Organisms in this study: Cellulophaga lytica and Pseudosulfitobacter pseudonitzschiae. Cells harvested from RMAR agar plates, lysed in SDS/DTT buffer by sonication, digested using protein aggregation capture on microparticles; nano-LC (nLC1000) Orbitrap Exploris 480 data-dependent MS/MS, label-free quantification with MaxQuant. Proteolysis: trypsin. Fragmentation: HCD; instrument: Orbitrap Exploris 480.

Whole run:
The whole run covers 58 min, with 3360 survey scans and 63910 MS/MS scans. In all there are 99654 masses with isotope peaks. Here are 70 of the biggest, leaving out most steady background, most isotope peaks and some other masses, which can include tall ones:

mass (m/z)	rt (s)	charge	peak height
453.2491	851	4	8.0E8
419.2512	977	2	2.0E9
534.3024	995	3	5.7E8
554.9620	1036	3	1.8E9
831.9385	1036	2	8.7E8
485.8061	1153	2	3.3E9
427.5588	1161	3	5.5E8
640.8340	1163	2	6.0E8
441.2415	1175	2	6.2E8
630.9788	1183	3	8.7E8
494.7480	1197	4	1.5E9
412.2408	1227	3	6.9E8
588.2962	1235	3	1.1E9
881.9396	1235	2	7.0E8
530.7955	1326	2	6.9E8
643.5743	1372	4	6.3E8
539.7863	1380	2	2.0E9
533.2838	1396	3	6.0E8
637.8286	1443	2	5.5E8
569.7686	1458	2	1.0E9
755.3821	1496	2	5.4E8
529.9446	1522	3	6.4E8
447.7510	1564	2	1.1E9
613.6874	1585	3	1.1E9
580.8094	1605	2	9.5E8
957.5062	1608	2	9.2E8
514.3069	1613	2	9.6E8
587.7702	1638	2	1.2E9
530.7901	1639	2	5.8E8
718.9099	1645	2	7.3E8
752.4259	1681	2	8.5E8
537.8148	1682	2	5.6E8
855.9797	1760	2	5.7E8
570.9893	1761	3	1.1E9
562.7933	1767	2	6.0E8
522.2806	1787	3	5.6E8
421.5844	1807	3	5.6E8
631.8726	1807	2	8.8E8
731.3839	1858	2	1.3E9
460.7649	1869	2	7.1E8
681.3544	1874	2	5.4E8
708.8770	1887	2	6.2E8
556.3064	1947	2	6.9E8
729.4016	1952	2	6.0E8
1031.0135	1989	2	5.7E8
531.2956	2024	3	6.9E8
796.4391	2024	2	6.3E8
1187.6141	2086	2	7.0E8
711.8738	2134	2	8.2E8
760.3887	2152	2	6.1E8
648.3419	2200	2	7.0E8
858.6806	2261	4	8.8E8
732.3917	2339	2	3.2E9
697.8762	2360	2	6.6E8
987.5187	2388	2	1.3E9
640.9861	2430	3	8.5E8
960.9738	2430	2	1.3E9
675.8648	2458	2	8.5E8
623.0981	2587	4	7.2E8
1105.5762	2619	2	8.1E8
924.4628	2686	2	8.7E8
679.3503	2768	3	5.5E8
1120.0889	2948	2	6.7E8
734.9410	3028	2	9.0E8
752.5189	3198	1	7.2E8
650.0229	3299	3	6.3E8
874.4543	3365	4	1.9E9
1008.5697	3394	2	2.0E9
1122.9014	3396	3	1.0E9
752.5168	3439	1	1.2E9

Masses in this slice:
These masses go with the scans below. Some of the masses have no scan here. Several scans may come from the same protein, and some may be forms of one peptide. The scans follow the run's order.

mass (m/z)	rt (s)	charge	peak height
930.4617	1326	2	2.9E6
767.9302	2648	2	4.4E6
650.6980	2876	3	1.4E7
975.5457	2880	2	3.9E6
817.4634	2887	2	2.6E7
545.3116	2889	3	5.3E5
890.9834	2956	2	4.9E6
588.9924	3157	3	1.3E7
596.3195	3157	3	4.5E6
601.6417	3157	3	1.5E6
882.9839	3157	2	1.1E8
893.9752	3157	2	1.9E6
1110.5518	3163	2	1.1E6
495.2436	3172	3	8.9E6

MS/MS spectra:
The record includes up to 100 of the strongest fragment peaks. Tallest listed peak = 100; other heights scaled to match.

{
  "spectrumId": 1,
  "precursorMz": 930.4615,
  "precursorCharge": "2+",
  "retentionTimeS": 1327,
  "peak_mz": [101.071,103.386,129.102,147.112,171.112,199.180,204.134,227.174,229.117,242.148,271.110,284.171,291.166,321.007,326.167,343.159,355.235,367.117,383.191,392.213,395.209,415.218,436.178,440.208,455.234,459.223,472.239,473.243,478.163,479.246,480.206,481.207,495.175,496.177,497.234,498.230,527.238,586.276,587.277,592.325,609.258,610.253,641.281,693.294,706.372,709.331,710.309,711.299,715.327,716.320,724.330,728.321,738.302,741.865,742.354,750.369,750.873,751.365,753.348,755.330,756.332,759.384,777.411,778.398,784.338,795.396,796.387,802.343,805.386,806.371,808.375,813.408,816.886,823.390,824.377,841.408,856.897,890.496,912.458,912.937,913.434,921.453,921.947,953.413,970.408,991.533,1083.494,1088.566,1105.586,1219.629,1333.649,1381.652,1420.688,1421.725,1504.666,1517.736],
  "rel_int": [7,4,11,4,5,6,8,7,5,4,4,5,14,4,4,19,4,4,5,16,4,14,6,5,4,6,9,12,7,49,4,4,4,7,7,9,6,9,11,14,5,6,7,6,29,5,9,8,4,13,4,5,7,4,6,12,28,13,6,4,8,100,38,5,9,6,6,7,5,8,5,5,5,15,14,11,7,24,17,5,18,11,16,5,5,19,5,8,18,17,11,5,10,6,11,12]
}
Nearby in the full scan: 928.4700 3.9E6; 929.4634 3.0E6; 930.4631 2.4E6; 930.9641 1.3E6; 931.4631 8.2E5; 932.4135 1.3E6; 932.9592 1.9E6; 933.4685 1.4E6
Fragment matches:
m/z 759.384: y15²⁺
m/z 479.246: y5
m/z 777.411: y8
m/z 706.372: y7
m/z 750.873: y15-NH3²⁺
m/z 890.496: y9
m/z 991.533: y10
m/z 343.159: b4
m/z 1105.586: y11
m/z 1219.629: y12
m/z 921.947: prec-NH3²⁺
m/z 392.213: y4
m/z 291.166: y3
m/z 592.325: y6
m/z 1517.736: y15
m/z 750.369: y15-H2O²⁺
m/z 1333.649: y13
m/z 921.453: prec-H2O²⁺
m/z 129.102: y1-H2O
m/z 1420.688: y14
m/z 204.134: y2
m/z 1088.566: y11-NH3
m/z 738.302: b8-NH3
m/z 641.281: b7
m/z 527.238: b6
m/z 970.408: b10
m/z 171.112: b2
m/z 440.208: b5
m/z 1083.494: b11
m/z 808.375: y16-NH3²⁺
m/z 1381.652: b14
m/z 816.886: y16²⁺
m/z 953.413: b10-NH3
m/z 755.330: b8
m/z 147.112: y1
First choice: IGGDPSNNNTLANISTSGK (confident)

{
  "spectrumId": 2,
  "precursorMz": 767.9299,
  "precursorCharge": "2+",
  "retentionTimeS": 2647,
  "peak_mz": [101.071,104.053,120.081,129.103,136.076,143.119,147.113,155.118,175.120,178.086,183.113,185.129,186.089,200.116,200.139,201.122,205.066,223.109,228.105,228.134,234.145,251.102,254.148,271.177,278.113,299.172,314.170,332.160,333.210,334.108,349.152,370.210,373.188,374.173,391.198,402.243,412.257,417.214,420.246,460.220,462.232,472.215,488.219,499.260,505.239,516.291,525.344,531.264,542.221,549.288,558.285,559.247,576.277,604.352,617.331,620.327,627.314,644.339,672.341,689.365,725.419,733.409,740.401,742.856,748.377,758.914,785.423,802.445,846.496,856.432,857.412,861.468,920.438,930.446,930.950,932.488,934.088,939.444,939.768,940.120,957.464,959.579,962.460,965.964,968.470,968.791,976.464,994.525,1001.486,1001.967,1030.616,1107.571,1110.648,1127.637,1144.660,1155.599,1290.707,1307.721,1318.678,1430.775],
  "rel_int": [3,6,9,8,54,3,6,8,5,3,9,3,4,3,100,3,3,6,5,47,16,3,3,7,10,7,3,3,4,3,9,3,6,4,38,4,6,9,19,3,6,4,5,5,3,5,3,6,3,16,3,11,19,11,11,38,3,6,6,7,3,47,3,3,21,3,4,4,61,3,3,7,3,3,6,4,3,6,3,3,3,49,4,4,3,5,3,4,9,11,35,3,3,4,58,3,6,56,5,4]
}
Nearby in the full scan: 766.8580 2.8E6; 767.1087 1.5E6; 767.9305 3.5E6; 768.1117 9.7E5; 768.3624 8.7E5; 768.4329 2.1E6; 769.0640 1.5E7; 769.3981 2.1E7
Fragment matches:
m/z 200.139: a2
m/z 846.496: y8
m/z 1144.660: y11
m/z 1307.721: y12
m/z 136.076: Imm-Y
m/z 959.579: y9
m/z 228.134: b2
m/z 733.409: y7
m/z 391.198: b3
m/z 620.327: y6
m/z 1030.616: y10
m/z 420.246: y4
m/z 576.277: b5
m/z 549.288: y5
m/z 234.145: y2
m/z 559.247: b5-NH3
m/z 278.113: internal YN
m/z 349.152: internal YNA
m/z 129.103: y1-H2O
m/z 299.172: internal NAL
m/z 689.365: b6
m/z 412.257: internal NALL
m/z 672.341: b6-NH3
m/z 1290.707: y12-NH3
m/z 147.113: y1
m/z 462.232: internal LYNA
m/z 373.188: b3-H2O
m/z 488.219: b4-NH3
m/z 374.173: b3-NH3
m/z 785.423: b7-NH3
m/z 186.089: internal NA
m/z 333.210: y3
m/z 802.445: b7
m/z 1127.637: y11-NH3
m/z 505.239: b4
m/z 314.170: internal LAE
m/z 185.129: internal AL
First choice: NLYNALLLAESVSK (confident)

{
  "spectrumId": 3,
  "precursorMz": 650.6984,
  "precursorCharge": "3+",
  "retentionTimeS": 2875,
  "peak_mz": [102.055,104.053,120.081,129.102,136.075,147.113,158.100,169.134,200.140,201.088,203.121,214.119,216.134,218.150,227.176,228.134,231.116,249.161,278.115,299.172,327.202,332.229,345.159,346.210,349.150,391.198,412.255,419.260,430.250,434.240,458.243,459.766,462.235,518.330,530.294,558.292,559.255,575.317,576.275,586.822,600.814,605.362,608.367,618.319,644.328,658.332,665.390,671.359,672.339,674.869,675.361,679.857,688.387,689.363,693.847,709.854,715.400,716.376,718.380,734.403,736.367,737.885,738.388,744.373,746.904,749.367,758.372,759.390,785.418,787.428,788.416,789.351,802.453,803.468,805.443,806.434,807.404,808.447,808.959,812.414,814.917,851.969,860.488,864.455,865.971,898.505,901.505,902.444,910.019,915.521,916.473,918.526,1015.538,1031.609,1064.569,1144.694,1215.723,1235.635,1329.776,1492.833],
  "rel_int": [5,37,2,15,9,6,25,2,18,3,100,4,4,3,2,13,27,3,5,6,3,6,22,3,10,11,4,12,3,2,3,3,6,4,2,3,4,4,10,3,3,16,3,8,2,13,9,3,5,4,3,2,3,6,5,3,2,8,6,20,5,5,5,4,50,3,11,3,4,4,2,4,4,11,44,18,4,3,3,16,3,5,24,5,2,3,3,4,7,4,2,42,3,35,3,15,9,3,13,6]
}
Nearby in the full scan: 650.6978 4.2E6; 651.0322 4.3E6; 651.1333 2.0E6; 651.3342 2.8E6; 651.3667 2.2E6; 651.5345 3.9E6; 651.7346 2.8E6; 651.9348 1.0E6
Fragment matches:
m/z 203.121: a2
m/z 805.443: y8
m/z 918.526: y9
m/z 104.053: Imm-M
m/z 1031.609: y10
m/z 231.116: b2
m/z 860.488: y16²⁺
m/z 345.159: b3
m/z 734.403: y7
m/z 200.140: internal NL-CO
m/z 605.362: y6
m/z 1144.694: y11
m/z 129.102: y1-H2O
m/z 1329.776: y13
m/z 228.134: internal NL
m/z 419.260: y4
m/z 803.468: y15²⁺
m/z 391.198: internal NLY
m/z 349.150: internal YNA
m/z 1215.723: y12
m/z 665.390: y13²⁺
m/z 136.075: Imm-Y
m/z 910.019: y17²⁺
m/z 1492.833: y14
m/z 299.172: internal NAL
m/z 332.229: y3
m/z 147.113: y1
m/z 462.235: internal LYNA
m/z 278.115: internal YN
m/z 851.969: y16-NH3²⁺
m/z 102.055: Imm-E
m/z 214.119: internal VN
m/z 518.330: y5
m/z 787.428: y8-H2O
m/z 902.444: b8-NH3
m/z 216.134: internal SK
m/z 412.255: internal NALL
m/z 901.505: y9-NH3
m/z 459.766: y9²⁺
m/z 327.202: internal VNL
m/z 458.243: b4
m/z 430.250: a4
m/z 201.088: internal AE
m/z 608.367: y12²⁺
m/z 788.416: y8-NH3
m/z 227.176: internal LL
First choice: MVNLYNALLLAESVSKGK (confident)

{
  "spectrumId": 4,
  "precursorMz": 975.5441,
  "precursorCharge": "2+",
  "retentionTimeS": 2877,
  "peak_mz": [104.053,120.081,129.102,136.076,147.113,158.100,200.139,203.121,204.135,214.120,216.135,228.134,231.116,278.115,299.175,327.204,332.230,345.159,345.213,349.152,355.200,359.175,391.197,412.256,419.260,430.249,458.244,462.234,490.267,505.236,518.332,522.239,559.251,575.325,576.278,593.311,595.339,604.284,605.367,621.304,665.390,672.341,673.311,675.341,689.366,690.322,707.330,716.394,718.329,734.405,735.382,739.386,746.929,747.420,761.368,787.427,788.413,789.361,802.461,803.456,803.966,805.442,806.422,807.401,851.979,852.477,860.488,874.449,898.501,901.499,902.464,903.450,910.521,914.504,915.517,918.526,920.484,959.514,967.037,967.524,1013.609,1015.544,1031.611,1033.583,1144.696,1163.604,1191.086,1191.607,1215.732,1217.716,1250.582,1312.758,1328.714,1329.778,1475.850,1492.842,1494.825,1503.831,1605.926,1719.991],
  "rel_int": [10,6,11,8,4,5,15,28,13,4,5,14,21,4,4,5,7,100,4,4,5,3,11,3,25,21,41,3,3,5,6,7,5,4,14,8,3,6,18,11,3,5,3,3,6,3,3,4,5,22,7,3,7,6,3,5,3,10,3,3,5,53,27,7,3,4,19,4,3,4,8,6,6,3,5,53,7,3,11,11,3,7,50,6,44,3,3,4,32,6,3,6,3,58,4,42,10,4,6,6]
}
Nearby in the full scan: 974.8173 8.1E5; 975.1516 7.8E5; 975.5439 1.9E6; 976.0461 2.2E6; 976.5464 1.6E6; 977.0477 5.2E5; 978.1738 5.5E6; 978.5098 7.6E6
Same neutral mass as scan 3, at another charge and at about the same time. Recurring here: that scan's y9, y10, y11, y12, y13, y13²⁺, y14 and y16²⁺.
Fragment matches:
m/z 345.159: b3
m/z 1329.778: y13
m/z 918.526: y9
m/z 805.442: y8
m/z 1031.611: y10
m/z 1144.696: y11
m/z 1492.842: y14
m/z 458.244: b4
m/z 1215.732: y12
m/z 203.121: a2
m/z 419.260: y4
m/z 734.405: y7
m/z 430.249: a4
m/z 231.116: b2
m/z 860.488: y16²⁺
m/z 605.367: y6
m/z 200.139: internal NL-CO
m/z 228.134: internal NL
m/z 204.135: y2
m/z 129.102: y1-H2O
m/z 391.197: internal NLY
m/z 967.037: prec-NH3²⁺
m/z 621.304: b5
m/z 789.361: b7-NH3
m/z 104.053: Imm-M
m/z 593.311: a5
m/z 136.076: Imm-Y
m/z 332.230: y3
m/z 746.929: y14²⁺
m/z 1605.926: y15
m/z 604.284: b5-NH3
m/z 518.332: y5
m/z 1312.758: y13-NH3
m/z 327.204: internal VNL
m/z 718.329: b6-NH3
m/z 787.427: y8-H2O
m/z 216.135: internal SK
m/z 214.120: internal VN
m/z 852.477: y16-NH3²⁺+i
m/z 901.499: y9-NH3
m/z 349.152: internal YNA
m/z 716.394: y7-H2O
m/z 278.115: internal YN
m/z 147.113: y1
m/z 490.267: internal VNLY
m/z 1013.609: y10-H2O
m/z 665.390: y13²⁺
m/z 462.234: internal LYNA
m/z 412.256: internal NALL
m/z 851.979: y16-NH3²⁺
m/z 788.413: y8-NH3
First choice: MVNLYNALLLAESVSKGK (confident)

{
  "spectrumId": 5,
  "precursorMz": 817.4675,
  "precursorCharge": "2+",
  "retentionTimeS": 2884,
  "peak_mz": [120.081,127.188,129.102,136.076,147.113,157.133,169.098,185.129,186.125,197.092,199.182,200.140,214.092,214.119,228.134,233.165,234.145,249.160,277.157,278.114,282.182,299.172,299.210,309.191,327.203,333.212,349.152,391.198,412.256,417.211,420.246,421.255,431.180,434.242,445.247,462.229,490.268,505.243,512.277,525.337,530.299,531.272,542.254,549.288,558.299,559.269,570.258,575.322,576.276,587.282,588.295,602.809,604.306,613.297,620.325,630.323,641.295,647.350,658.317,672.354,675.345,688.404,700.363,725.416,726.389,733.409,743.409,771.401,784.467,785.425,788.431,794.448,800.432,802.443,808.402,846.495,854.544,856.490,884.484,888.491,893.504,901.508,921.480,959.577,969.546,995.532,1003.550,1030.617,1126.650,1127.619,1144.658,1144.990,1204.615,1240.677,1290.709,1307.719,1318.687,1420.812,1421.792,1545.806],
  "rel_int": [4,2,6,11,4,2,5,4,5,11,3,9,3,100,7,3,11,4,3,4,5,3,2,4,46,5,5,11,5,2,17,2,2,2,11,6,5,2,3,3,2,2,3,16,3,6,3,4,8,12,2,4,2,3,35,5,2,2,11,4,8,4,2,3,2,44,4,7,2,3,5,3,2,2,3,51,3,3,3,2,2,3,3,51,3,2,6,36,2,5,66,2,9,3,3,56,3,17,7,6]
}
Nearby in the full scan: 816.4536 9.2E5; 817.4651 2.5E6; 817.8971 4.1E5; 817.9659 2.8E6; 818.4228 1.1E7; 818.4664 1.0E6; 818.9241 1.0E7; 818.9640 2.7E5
Against scan 2, this peptide measures about 99.08 Da heavier. Recurring here: scan 2's y5, y6, y7, y8, y9, y10, y11 and y12. Moved by the same mass: that scan's b2 to 327.203 (b3 here), b3 to 490.268 (b4 here), b4 to 604.306 (b5 here), b5 to 675.345 (b6 here), b6 to 788.431 (b7 here).
Fragment matches:
m/z 214.119: b2
m/z 1144.658: y11
m/z 1307.719: y12
m/z 846.495: y8
m/z 959.577: y9
m/z 327.203: b3
m/z 733.409: y7
m/z 1030.617: y10
m/z 620.325: y6
m/z 420.246: y4
m/z 1420.812: y13
m/z 549.288: y5
m/z 587.282: b5-NH3
m/z 234.145: y2
m/z 197.092: b2-NH3
m/z 658.317: b6-NH3
m/z 136.076: Imm-Y
m/z 391.198: internal NLY
m/z 200.140: internal NL-CO
m/z 675.345: b6
m/z 228.134: internal NL
m/z 771.401: b7-NH3
m/z 129.102: y1-H2O
m/z 186.125: a2
m/z 788.431: b7
m/z 349.152: internal YNA
m/z 333.212: y3
m/z 412.256: internal NALL
m/z 490.268: b4
m/z 249.160: internal LY-CO
m/z 278.114: internal YN
m/z 147.113: y1
m/z 309.191: b3-H2O
m/z 185.129: internal AL
m/z 884.484: b8-NH3
m/z 901.508: b8
m/z 277.157: internal LY
m/z 299.172: internal NAL
m/z 1126.650: y11-H2O
m/z 505.243: internal NLYN
m/z 604.306: b5
m/z 299.210: a3
m/z 531.272: y5-H2O
m/z 647.350: a6
m/z 157.133: internal AL-CO
First choice: VNLYNALLLAESVSK (confident)

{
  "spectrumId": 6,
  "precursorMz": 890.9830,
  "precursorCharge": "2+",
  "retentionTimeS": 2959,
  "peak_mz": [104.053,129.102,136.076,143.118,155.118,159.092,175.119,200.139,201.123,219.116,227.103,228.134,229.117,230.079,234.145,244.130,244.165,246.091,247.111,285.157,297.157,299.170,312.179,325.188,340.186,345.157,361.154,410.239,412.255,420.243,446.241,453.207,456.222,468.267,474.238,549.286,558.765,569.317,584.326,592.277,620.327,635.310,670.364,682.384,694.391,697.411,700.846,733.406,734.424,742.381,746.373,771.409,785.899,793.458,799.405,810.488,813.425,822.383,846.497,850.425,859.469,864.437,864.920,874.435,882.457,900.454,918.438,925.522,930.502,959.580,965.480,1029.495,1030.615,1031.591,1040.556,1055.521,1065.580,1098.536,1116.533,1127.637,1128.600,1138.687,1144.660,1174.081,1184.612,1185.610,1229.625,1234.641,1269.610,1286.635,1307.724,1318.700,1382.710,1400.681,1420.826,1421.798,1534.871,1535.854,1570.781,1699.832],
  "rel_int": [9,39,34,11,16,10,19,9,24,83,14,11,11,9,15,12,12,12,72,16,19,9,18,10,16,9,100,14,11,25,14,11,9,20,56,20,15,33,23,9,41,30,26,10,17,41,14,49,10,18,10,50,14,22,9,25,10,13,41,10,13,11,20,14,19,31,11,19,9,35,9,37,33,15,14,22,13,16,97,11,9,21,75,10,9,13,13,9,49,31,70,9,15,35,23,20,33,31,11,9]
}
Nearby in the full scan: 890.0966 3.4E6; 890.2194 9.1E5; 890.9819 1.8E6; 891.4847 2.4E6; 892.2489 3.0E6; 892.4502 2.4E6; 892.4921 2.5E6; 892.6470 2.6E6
Compared with scan 5, the neutral mass is about 147.03 Da heavier. The peaks in common include scan 5's y5, y6, y7, y8, y9, y10, y11 and y12. Moved by the same mass: scan 5's b2 to 361.154 (b3 here), b3 to 474.238 (b4 here), b6 to 822.383 (b7 here).
Fragment matches:
m/z 361.154: b3
m/z 219.116: a2
m/z 1144.660: y11
m/z 247.111: b2
m/z 1307.724: y12
m/z 474.238: b4
m/z 733.406: y7
m/z 846.497: y8
m/z 620.327: y6
m/z 129.102: y1-H2O
m/z 959.580: y9
m/z 136.076: Imm-Y
m/z 1030.615: y10
m/z 420.243: y4
m/z 549.286: y5
m/z 882.457: prec-NH3²⁺
m/z 297.157: b3-CH4SO
m/z 234.145: y2
m/z 446.241: a4
m/z 410.239: b4-CH4SO
m/z 822.383: b7
m/z 918.438: b8-NH3
m/z 412.255: internal NALL
m/z 1127.637: y11-NH3
m/z 104.053: Imm-M
m/z 299.170: internal NAL
m/z 456.222: b4-H2O
First choice: M[Oxidation]VNLYNALLLAESVSK (confident)

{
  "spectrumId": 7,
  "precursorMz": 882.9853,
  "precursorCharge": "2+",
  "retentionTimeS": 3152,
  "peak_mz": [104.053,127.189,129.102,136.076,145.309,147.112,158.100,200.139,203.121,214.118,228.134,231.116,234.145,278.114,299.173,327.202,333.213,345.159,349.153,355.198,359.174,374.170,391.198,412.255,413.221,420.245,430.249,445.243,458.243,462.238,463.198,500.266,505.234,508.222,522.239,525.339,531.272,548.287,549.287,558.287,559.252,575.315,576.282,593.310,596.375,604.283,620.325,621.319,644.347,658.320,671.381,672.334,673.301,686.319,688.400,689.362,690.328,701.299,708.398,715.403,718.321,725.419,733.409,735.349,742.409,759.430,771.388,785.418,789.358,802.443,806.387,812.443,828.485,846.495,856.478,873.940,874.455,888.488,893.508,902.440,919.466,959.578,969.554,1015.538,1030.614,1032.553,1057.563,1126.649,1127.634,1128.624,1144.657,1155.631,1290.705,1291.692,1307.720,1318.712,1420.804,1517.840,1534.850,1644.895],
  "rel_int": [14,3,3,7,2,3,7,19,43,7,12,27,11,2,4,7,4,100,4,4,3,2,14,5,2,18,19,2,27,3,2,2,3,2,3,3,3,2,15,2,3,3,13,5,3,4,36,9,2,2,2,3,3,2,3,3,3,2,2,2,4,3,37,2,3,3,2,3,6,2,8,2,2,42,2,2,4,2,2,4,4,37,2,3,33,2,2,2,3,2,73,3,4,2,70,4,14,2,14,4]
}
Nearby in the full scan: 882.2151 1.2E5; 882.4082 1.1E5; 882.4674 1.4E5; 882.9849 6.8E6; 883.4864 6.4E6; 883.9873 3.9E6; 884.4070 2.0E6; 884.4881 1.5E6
Against scan 6, this peptide measures about 16.00 Da lighter. Recurring here: that scan's y5, y6, y7, y8, y9, y10, y11 and y12. Shifted by that mass: that scan's b2 to 231.116, b3 to 345.159, b4 to 458.243, b7 to 806.387.
Fragment matches:
m/z 345.159: b3
m/z 1144.657: y11
m/z 1307.720: y12
m/z 203.121: a2
m/z 846.495: y8
m/z 733.409: y7
m/z 959.578: y9
m/z 620.325: y6
m/z 1030.614: y10
m/z 231.116: b2
m/z 458.243: b4
m/z 430.249: a4
m/z 200.139: internal NL-CO
m/z 420.245: y4
m/z 549.287: y5
m/z 104.053: Imm-M
m/z 1420.804: y13
m/z 1534.850: y14
m/z 391.198: internal NLY
m/z 228.134: internal NL
m/z 234.145: y2
m/z 806.387: b7
m/z 136.076: Imm-Y
m/z 327.202: internal VNL
m/z 214.118: internal VN
m/z 789.358: b7-NH3
m/z 412.255: internal NALL
m/z 349.153: internal YNA
m/z 333.213: y3
m/z 299.173: internal NAL
m/z 1290.705: y12-NH3
m/z 902.440: b8-NH3
m/z 604.283: b5-NH3
m/z 718.321: b6-NH3
m/z 919.466: b8
m/z 1127.634: b10-H2O
m/z 147.112: y1
m/z 129.102: y1-H2O
m/z 531.272: y5-H2O
m/z 1015.538: b9-NH3
m/z 462.238: internal LYNA
m/z 735.349: b6
m/z 715.403: y7-H2O
m/z 1032.553: b9
m/z 828.485: y8-H2O
m/z 1126.649: y11-H2O
m/z 278.114: internal YN
First choice: MVNLYNALLLAESVSK (confident)

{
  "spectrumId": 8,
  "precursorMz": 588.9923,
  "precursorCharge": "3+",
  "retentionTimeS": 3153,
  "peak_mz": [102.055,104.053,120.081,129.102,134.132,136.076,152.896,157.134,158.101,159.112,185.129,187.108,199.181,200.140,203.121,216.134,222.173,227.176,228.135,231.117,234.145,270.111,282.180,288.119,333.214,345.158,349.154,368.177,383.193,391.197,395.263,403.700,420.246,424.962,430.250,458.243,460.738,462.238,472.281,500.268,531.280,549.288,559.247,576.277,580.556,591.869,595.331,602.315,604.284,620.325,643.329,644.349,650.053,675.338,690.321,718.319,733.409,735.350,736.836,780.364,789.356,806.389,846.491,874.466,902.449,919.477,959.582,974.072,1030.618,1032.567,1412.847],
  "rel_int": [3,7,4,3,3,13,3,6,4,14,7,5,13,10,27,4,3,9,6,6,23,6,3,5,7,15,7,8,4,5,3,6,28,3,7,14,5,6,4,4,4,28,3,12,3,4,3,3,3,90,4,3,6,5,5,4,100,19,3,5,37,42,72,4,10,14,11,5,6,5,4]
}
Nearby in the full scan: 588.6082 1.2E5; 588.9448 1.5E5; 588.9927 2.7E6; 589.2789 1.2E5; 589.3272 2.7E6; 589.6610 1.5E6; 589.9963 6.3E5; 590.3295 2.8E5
The same neutral mass as scan 7, at another charge and at about the same time. Recurring here: that scan's y3, y4, y5, y6, y7, y8, y9 and y10.
Fragment matches:
m/z 733.409: y7
m/z 620.325: y6
m/z 846.491: y8
m/z 806.389: b7
m/z 789.356: b7-NH3
m/z 549.288: y5
m/z 420.246: y4
m/z 203.121: a2
m/z 234.145: y2
m/z 735.350: b6
m/z 345.158: b3
m/z 458.243: b4
m/z 919.477: b8
m/z 159.112: internal SV-CO
m/z 136.076: Imm-Y
m/z 199.181: internal LL-CO
m/z 959.582: y9
m/z 902.449: b8-NH3
m/z 200.140: internal NL-CO
m/z 227.176: internal LL
m/z 104.053: Imm-M
m/z 349.154: internal YNA
m/z 185.129: internal AL
m/z 333.214: y3
m/z 430.250: a4
m/z 157.134: internal AL-CO
m/z 1030.618: y10
m/z 231.117: b2
m/z 228.135: internal NL
m/z 270.111: internal AES-H2O
m/z 462.238: internal LYNA
m/z 1032.567: b9
m/z 288.119: internal AES
m/z 187.108: internal SV
m/z 391.197: internal NLY
m/z 531.280: y5-H2O
m/z 216.134: y2-H2O
m/z 718.319: b6-NH3
m/z 602.315: y6-H2O
m/z 604.284: b5-NH3
m/z 129.102: y1-H2O
m/z 102.055: Imm-E
First choice: MVNLYNALLLAESVSK (confident)

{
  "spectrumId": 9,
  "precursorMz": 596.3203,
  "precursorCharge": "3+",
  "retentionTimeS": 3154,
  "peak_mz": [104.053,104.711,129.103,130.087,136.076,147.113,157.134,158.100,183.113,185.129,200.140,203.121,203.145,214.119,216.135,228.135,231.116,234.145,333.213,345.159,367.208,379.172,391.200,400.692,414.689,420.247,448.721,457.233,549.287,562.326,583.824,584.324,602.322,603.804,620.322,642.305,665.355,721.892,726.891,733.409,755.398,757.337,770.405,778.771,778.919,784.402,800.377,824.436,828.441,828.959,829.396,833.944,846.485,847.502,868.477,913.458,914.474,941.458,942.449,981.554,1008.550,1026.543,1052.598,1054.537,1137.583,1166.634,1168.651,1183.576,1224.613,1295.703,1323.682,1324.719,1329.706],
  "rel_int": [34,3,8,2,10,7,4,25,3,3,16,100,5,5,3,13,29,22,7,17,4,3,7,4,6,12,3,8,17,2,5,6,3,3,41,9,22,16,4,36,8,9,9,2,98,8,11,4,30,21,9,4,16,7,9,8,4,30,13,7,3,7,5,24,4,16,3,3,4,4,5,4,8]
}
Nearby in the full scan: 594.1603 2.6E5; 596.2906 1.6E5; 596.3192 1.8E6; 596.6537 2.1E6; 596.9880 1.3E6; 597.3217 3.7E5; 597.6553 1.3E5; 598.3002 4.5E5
Fragment matches: no ion series assigned
First choice: not identified

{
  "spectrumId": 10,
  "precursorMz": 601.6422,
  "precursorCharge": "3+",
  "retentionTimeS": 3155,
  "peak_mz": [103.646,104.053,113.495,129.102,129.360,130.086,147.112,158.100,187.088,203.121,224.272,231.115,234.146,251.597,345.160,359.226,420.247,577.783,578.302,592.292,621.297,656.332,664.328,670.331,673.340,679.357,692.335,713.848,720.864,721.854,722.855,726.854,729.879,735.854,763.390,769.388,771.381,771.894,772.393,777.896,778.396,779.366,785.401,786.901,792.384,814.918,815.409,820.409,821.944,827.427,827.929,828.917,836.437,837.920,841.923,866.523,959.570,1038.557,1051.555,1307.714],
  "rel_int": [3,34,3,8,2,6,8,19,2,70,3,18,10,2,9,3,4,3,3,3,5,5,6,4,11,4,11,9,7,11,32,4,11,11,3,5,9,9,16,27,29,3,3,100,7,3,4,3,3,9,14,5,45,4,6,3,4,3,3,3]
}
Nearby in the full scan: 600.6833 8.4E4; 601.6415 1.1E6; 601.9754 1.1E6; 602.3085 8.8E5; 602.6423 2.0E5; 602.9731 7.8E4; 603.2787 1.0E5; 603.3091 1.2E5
Compared with scan 7, this peptide measures about 37.95 Da heavier. The peaks in common include that scan's b2, b3, y1, y2 and y4.
Fragment matches:
m/z 786.901: y14²⁺
m/z 203.121: a2
m/z 836.437: y15²⁺
m/z 104.053: Imm-M
m/z 778.396: y14-NH3²⁺
m/z 777.896: y14-H2O²⁺
m/z 231.115: b2
m/z 827.929: y15-NH3²⁺
m/z 729.879: y13²⁺
m/z 673.340: y12²⁺
m/z 234.146: y2
m/z 345.160: b3
m/z 827.427: y15-H2O²⁺
m/z 129.102: y1-H2O
m/z 147.112: y1
m/z 130.086: y1-NH3
m/z 664.328: y12-H2O²⁺
m/z 621.297: b5
m/z 420.247: y4
First choice: MVNLYNALLLAESVSK with a calcium ion in place of two protons (+37.947 Da); the site is not settled (probable)

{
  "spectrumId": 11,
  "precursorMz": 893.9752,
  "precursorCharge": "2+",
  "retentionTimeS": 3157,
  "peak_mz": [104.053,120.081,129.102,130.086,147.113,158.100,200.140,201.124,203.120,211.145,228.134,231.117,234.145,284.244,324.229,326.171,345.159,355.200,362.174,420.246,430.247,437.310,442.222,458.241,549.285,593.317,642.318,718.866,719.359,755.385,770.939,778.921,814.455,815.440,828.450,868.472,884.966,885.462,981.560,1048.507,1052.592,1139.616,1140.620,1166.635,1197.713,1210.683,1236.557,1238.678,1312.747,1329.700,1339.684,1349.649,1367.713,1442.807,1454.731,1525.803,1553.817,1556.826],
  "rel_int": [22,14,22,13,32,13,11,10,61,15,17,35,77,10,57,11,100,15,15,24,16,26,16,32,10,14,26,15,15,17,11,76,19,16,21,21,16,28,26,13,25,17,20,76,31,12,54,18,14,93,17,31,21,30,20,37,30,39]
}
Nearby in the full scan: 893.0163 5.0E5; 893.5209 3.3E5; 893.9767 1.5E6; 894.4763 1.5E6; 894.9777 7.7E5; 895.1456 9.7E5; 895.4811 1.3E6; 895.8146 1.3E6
Fragment matches: no ion series assigned
First choice: no confident match

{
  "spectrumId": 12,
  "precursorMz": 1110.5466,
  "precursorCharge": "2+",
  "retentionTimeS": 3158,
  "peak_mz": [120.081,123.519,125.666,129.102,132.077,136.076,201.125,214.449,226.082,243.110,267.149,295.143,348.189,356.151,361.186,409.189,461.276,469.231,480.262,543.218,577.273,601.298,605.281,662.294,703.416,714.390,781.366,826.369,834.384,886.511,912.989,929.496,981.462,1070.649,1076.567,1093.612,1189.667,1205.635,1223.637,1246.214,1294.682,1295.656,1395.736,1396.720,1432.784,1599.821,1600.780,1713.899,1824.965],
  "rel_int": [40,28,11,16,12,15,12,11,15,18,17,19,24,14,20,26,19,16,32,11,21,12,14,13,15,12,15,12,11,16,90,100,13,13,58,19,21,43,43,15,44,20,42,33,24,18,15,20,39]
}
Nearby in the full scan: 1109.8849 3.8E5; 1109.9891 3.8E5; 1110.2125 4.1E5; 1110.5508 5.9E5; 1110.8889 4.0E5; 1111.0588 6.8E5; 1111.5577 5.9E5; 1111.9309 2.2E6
Fragment matches: no ion series assigned
First choice: no peptide assigned

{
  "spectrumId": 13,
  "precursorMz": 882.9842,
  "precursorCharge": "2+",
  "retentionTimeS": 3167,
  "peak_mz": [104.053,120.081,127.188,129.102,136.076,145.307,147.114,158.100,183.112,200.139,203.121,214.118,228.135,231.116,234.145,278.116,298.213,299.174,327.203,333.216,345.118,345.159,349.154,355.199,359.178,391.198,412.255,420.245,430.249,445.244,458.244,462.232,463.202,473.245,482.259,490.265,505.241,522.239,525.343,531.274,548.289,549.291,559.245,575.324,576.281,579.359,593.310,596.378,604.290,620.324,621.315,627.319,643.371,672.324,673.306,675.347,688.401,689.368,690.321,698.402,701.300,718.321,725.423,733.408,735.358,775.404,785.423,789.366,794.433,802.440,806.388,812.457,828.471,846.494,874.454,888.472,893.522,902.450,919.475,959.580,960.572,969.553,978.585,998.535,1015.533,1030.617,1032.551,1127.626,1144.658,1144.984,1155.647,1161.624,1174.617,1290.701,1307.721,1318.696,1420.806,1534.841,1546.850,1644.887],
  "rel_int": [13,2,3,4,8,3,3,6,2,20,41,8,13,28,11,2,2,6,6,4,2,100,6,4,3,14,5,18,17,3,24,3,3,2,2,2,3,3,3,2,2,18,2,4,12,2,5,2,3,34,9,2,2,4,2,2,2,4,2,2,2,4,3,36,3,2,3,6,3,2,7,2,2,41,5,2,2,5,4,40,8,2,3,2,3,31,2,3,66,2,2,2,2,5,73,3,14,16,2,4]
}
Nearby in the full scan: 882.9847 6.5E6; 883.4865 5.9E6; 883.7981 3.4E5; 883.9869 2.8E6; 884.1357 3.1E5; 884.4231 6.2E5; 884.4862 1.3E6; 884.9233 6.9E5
Same neutral mass as scan 8, at another charge and at about the same time. Recurring here: scan 8's y3, y4, y5, y6, y7, y8, y9 and y10.
Fragment matches:
m/z 345.159: b3
m/z 1307.721: y12
m/z 1144.658: y11
m/z 846.494: y8
m/z 203.121: a2
m/z 959.580: y9
m/z 733.408: y7
m/z 620.324: y6
m/z 1030.617: y10
m/z 231.116: b2
m/z 458.244: b4
m/z 200.139: internal NL-CO
m/z 420.245: y4
m/z 549.291: y5
m/z 430.249: a4
m/z 1534.841: y14
m/z 1420.806: y13
m/z 391.198: internal NLY
m/z 104.053: Imm-M
m/z 228.135: internal NL
m/z 234.145: y2
m/z 621.315: b5
m/z 214.118: internal VN
m/z 136.076: Imm-Y
m/z 806.388: b7
m/z 299.174: internal NAL
m/z 789.366: b7-NH3
m/z 327.203: internal VNL
m/z 412.255: internal NALL
m/z 593.310: a5
m/z 902.450: b8-NH3
m/z 1290.701: y12-NH3
m/z 333.216: y3
m/z 919.475: b8
m/z 718.321: b6-NH3
m/z 129.102: y1-H2O
m/z 147.114: y1
m/z 1015.533: b9-NH3
m/z 505.241: internal NLYN
m/z 1127.626: b10-H2O
m/z 735.358: b6
m/z 462.232: internal LYNA
m/z 278.116: internal YN
m/z 531.274: y5-H2O
m/z 1032.551: b9
m/z 298.213: internal ALL
m/z 490.265: internal VNLY
First choice: MVNLYNALLLAESVSK (confident)

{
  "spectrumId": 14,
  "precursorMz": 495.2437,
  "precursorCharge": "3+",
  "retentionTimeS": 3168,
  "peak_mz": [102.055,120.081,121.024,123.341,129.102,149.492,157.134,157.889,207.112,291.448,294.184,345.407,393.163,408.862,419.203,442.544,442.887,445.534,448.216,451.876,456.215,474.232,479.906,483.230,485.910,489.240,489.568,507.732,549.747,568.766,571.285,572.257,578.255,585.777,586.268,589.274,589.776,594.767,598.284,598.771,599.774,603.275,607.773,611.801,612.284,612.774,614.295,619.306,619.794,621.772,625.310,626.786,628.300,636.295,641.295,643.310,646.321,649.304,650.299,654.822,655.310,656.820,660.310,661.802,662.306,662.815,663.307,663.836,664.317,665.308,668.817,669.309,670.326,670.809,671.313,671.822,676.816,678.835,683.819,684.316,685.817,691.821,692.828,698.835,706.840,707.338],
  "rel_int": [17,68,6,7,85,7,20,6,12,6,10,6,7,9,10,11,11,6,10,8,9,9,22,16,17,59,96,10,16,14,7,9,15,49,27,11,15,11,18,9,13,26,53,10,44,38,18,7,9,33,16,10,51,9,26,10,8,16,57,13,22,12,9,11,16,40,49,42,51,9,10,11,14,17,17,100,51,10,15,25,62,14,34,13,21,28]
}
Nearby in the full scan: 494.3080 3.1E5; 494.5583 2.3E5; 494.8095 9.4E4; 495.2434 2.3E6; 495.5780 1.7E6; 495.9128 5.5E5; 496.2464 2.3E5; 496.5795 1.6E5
Fragment matches: no ion series assigned
First choice: none found

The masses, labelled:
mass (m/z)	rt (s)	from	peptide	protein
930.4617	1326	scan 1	IGGDPSNNNTLANISTSGK	Peptidase S8 and S53 subtilisin kexin sedolisin (F0RH90)
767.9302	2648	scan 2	NLYNALLLAESVSK	Peptidase S8 and S53 subtilisin kexin sedolisin (F0RH90)
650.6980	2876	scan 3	MVNLYNALLLAESVSKGK	Peptidase S8 and S53 subtilisin kexin sedolisin (F0RH90)
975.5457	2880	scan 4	MVNLYNALLLAESVSKGK	Peptidase S8 and S53 subtilisin kexin sedolisin (F0RH90)
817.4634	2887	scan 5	VNLYNALLLAESVSK	Peptidase S8 and S53 subtilisin kexin sedolisin (F0RH90)
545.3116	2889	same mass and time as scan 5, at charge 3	VNLYNALLLAESVSK	Peptidase S8 and S53 subtilisin kexin sedolisin (F0RH90)
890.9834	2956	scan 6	M[Oxidation]VNLYNALLLAESVSK	Peptidase S8 and S53 subtilisin kexin sedolisin (F0RH90)
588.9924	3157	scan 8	MVNLYNALLLAESVSK	Peptidase S8 and S53 subtilisin kexin sedolisin (F0RH90)
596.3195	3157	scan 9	unknown	-
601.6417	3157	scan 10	MVNLYNALLLAESVSK plus a calcium ion in place of two protons (+37.947 Da), site not determined	Peptidase S8 and S53 subtilisin kexin sedolisin (F0RH90)
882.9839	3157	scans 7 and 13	MVNLYNALLLAESVSK	Peptidase S8 and S53 subtilisin kexin sedolisin (F0RH90)
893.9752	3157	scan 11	unknown	-
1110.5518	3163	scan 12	unknown	-
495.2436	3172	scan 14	unknown	-

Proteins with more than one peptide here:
- Scans 1, 2, 3, 4, 5, 6, 7, 8, 10 and 13: 5 peptides of Peptidase S8 and S53 subtilisin kexin sedolisin (Celly_1303, F0RH90). These scans cover residues 507-543 of its 546 residues.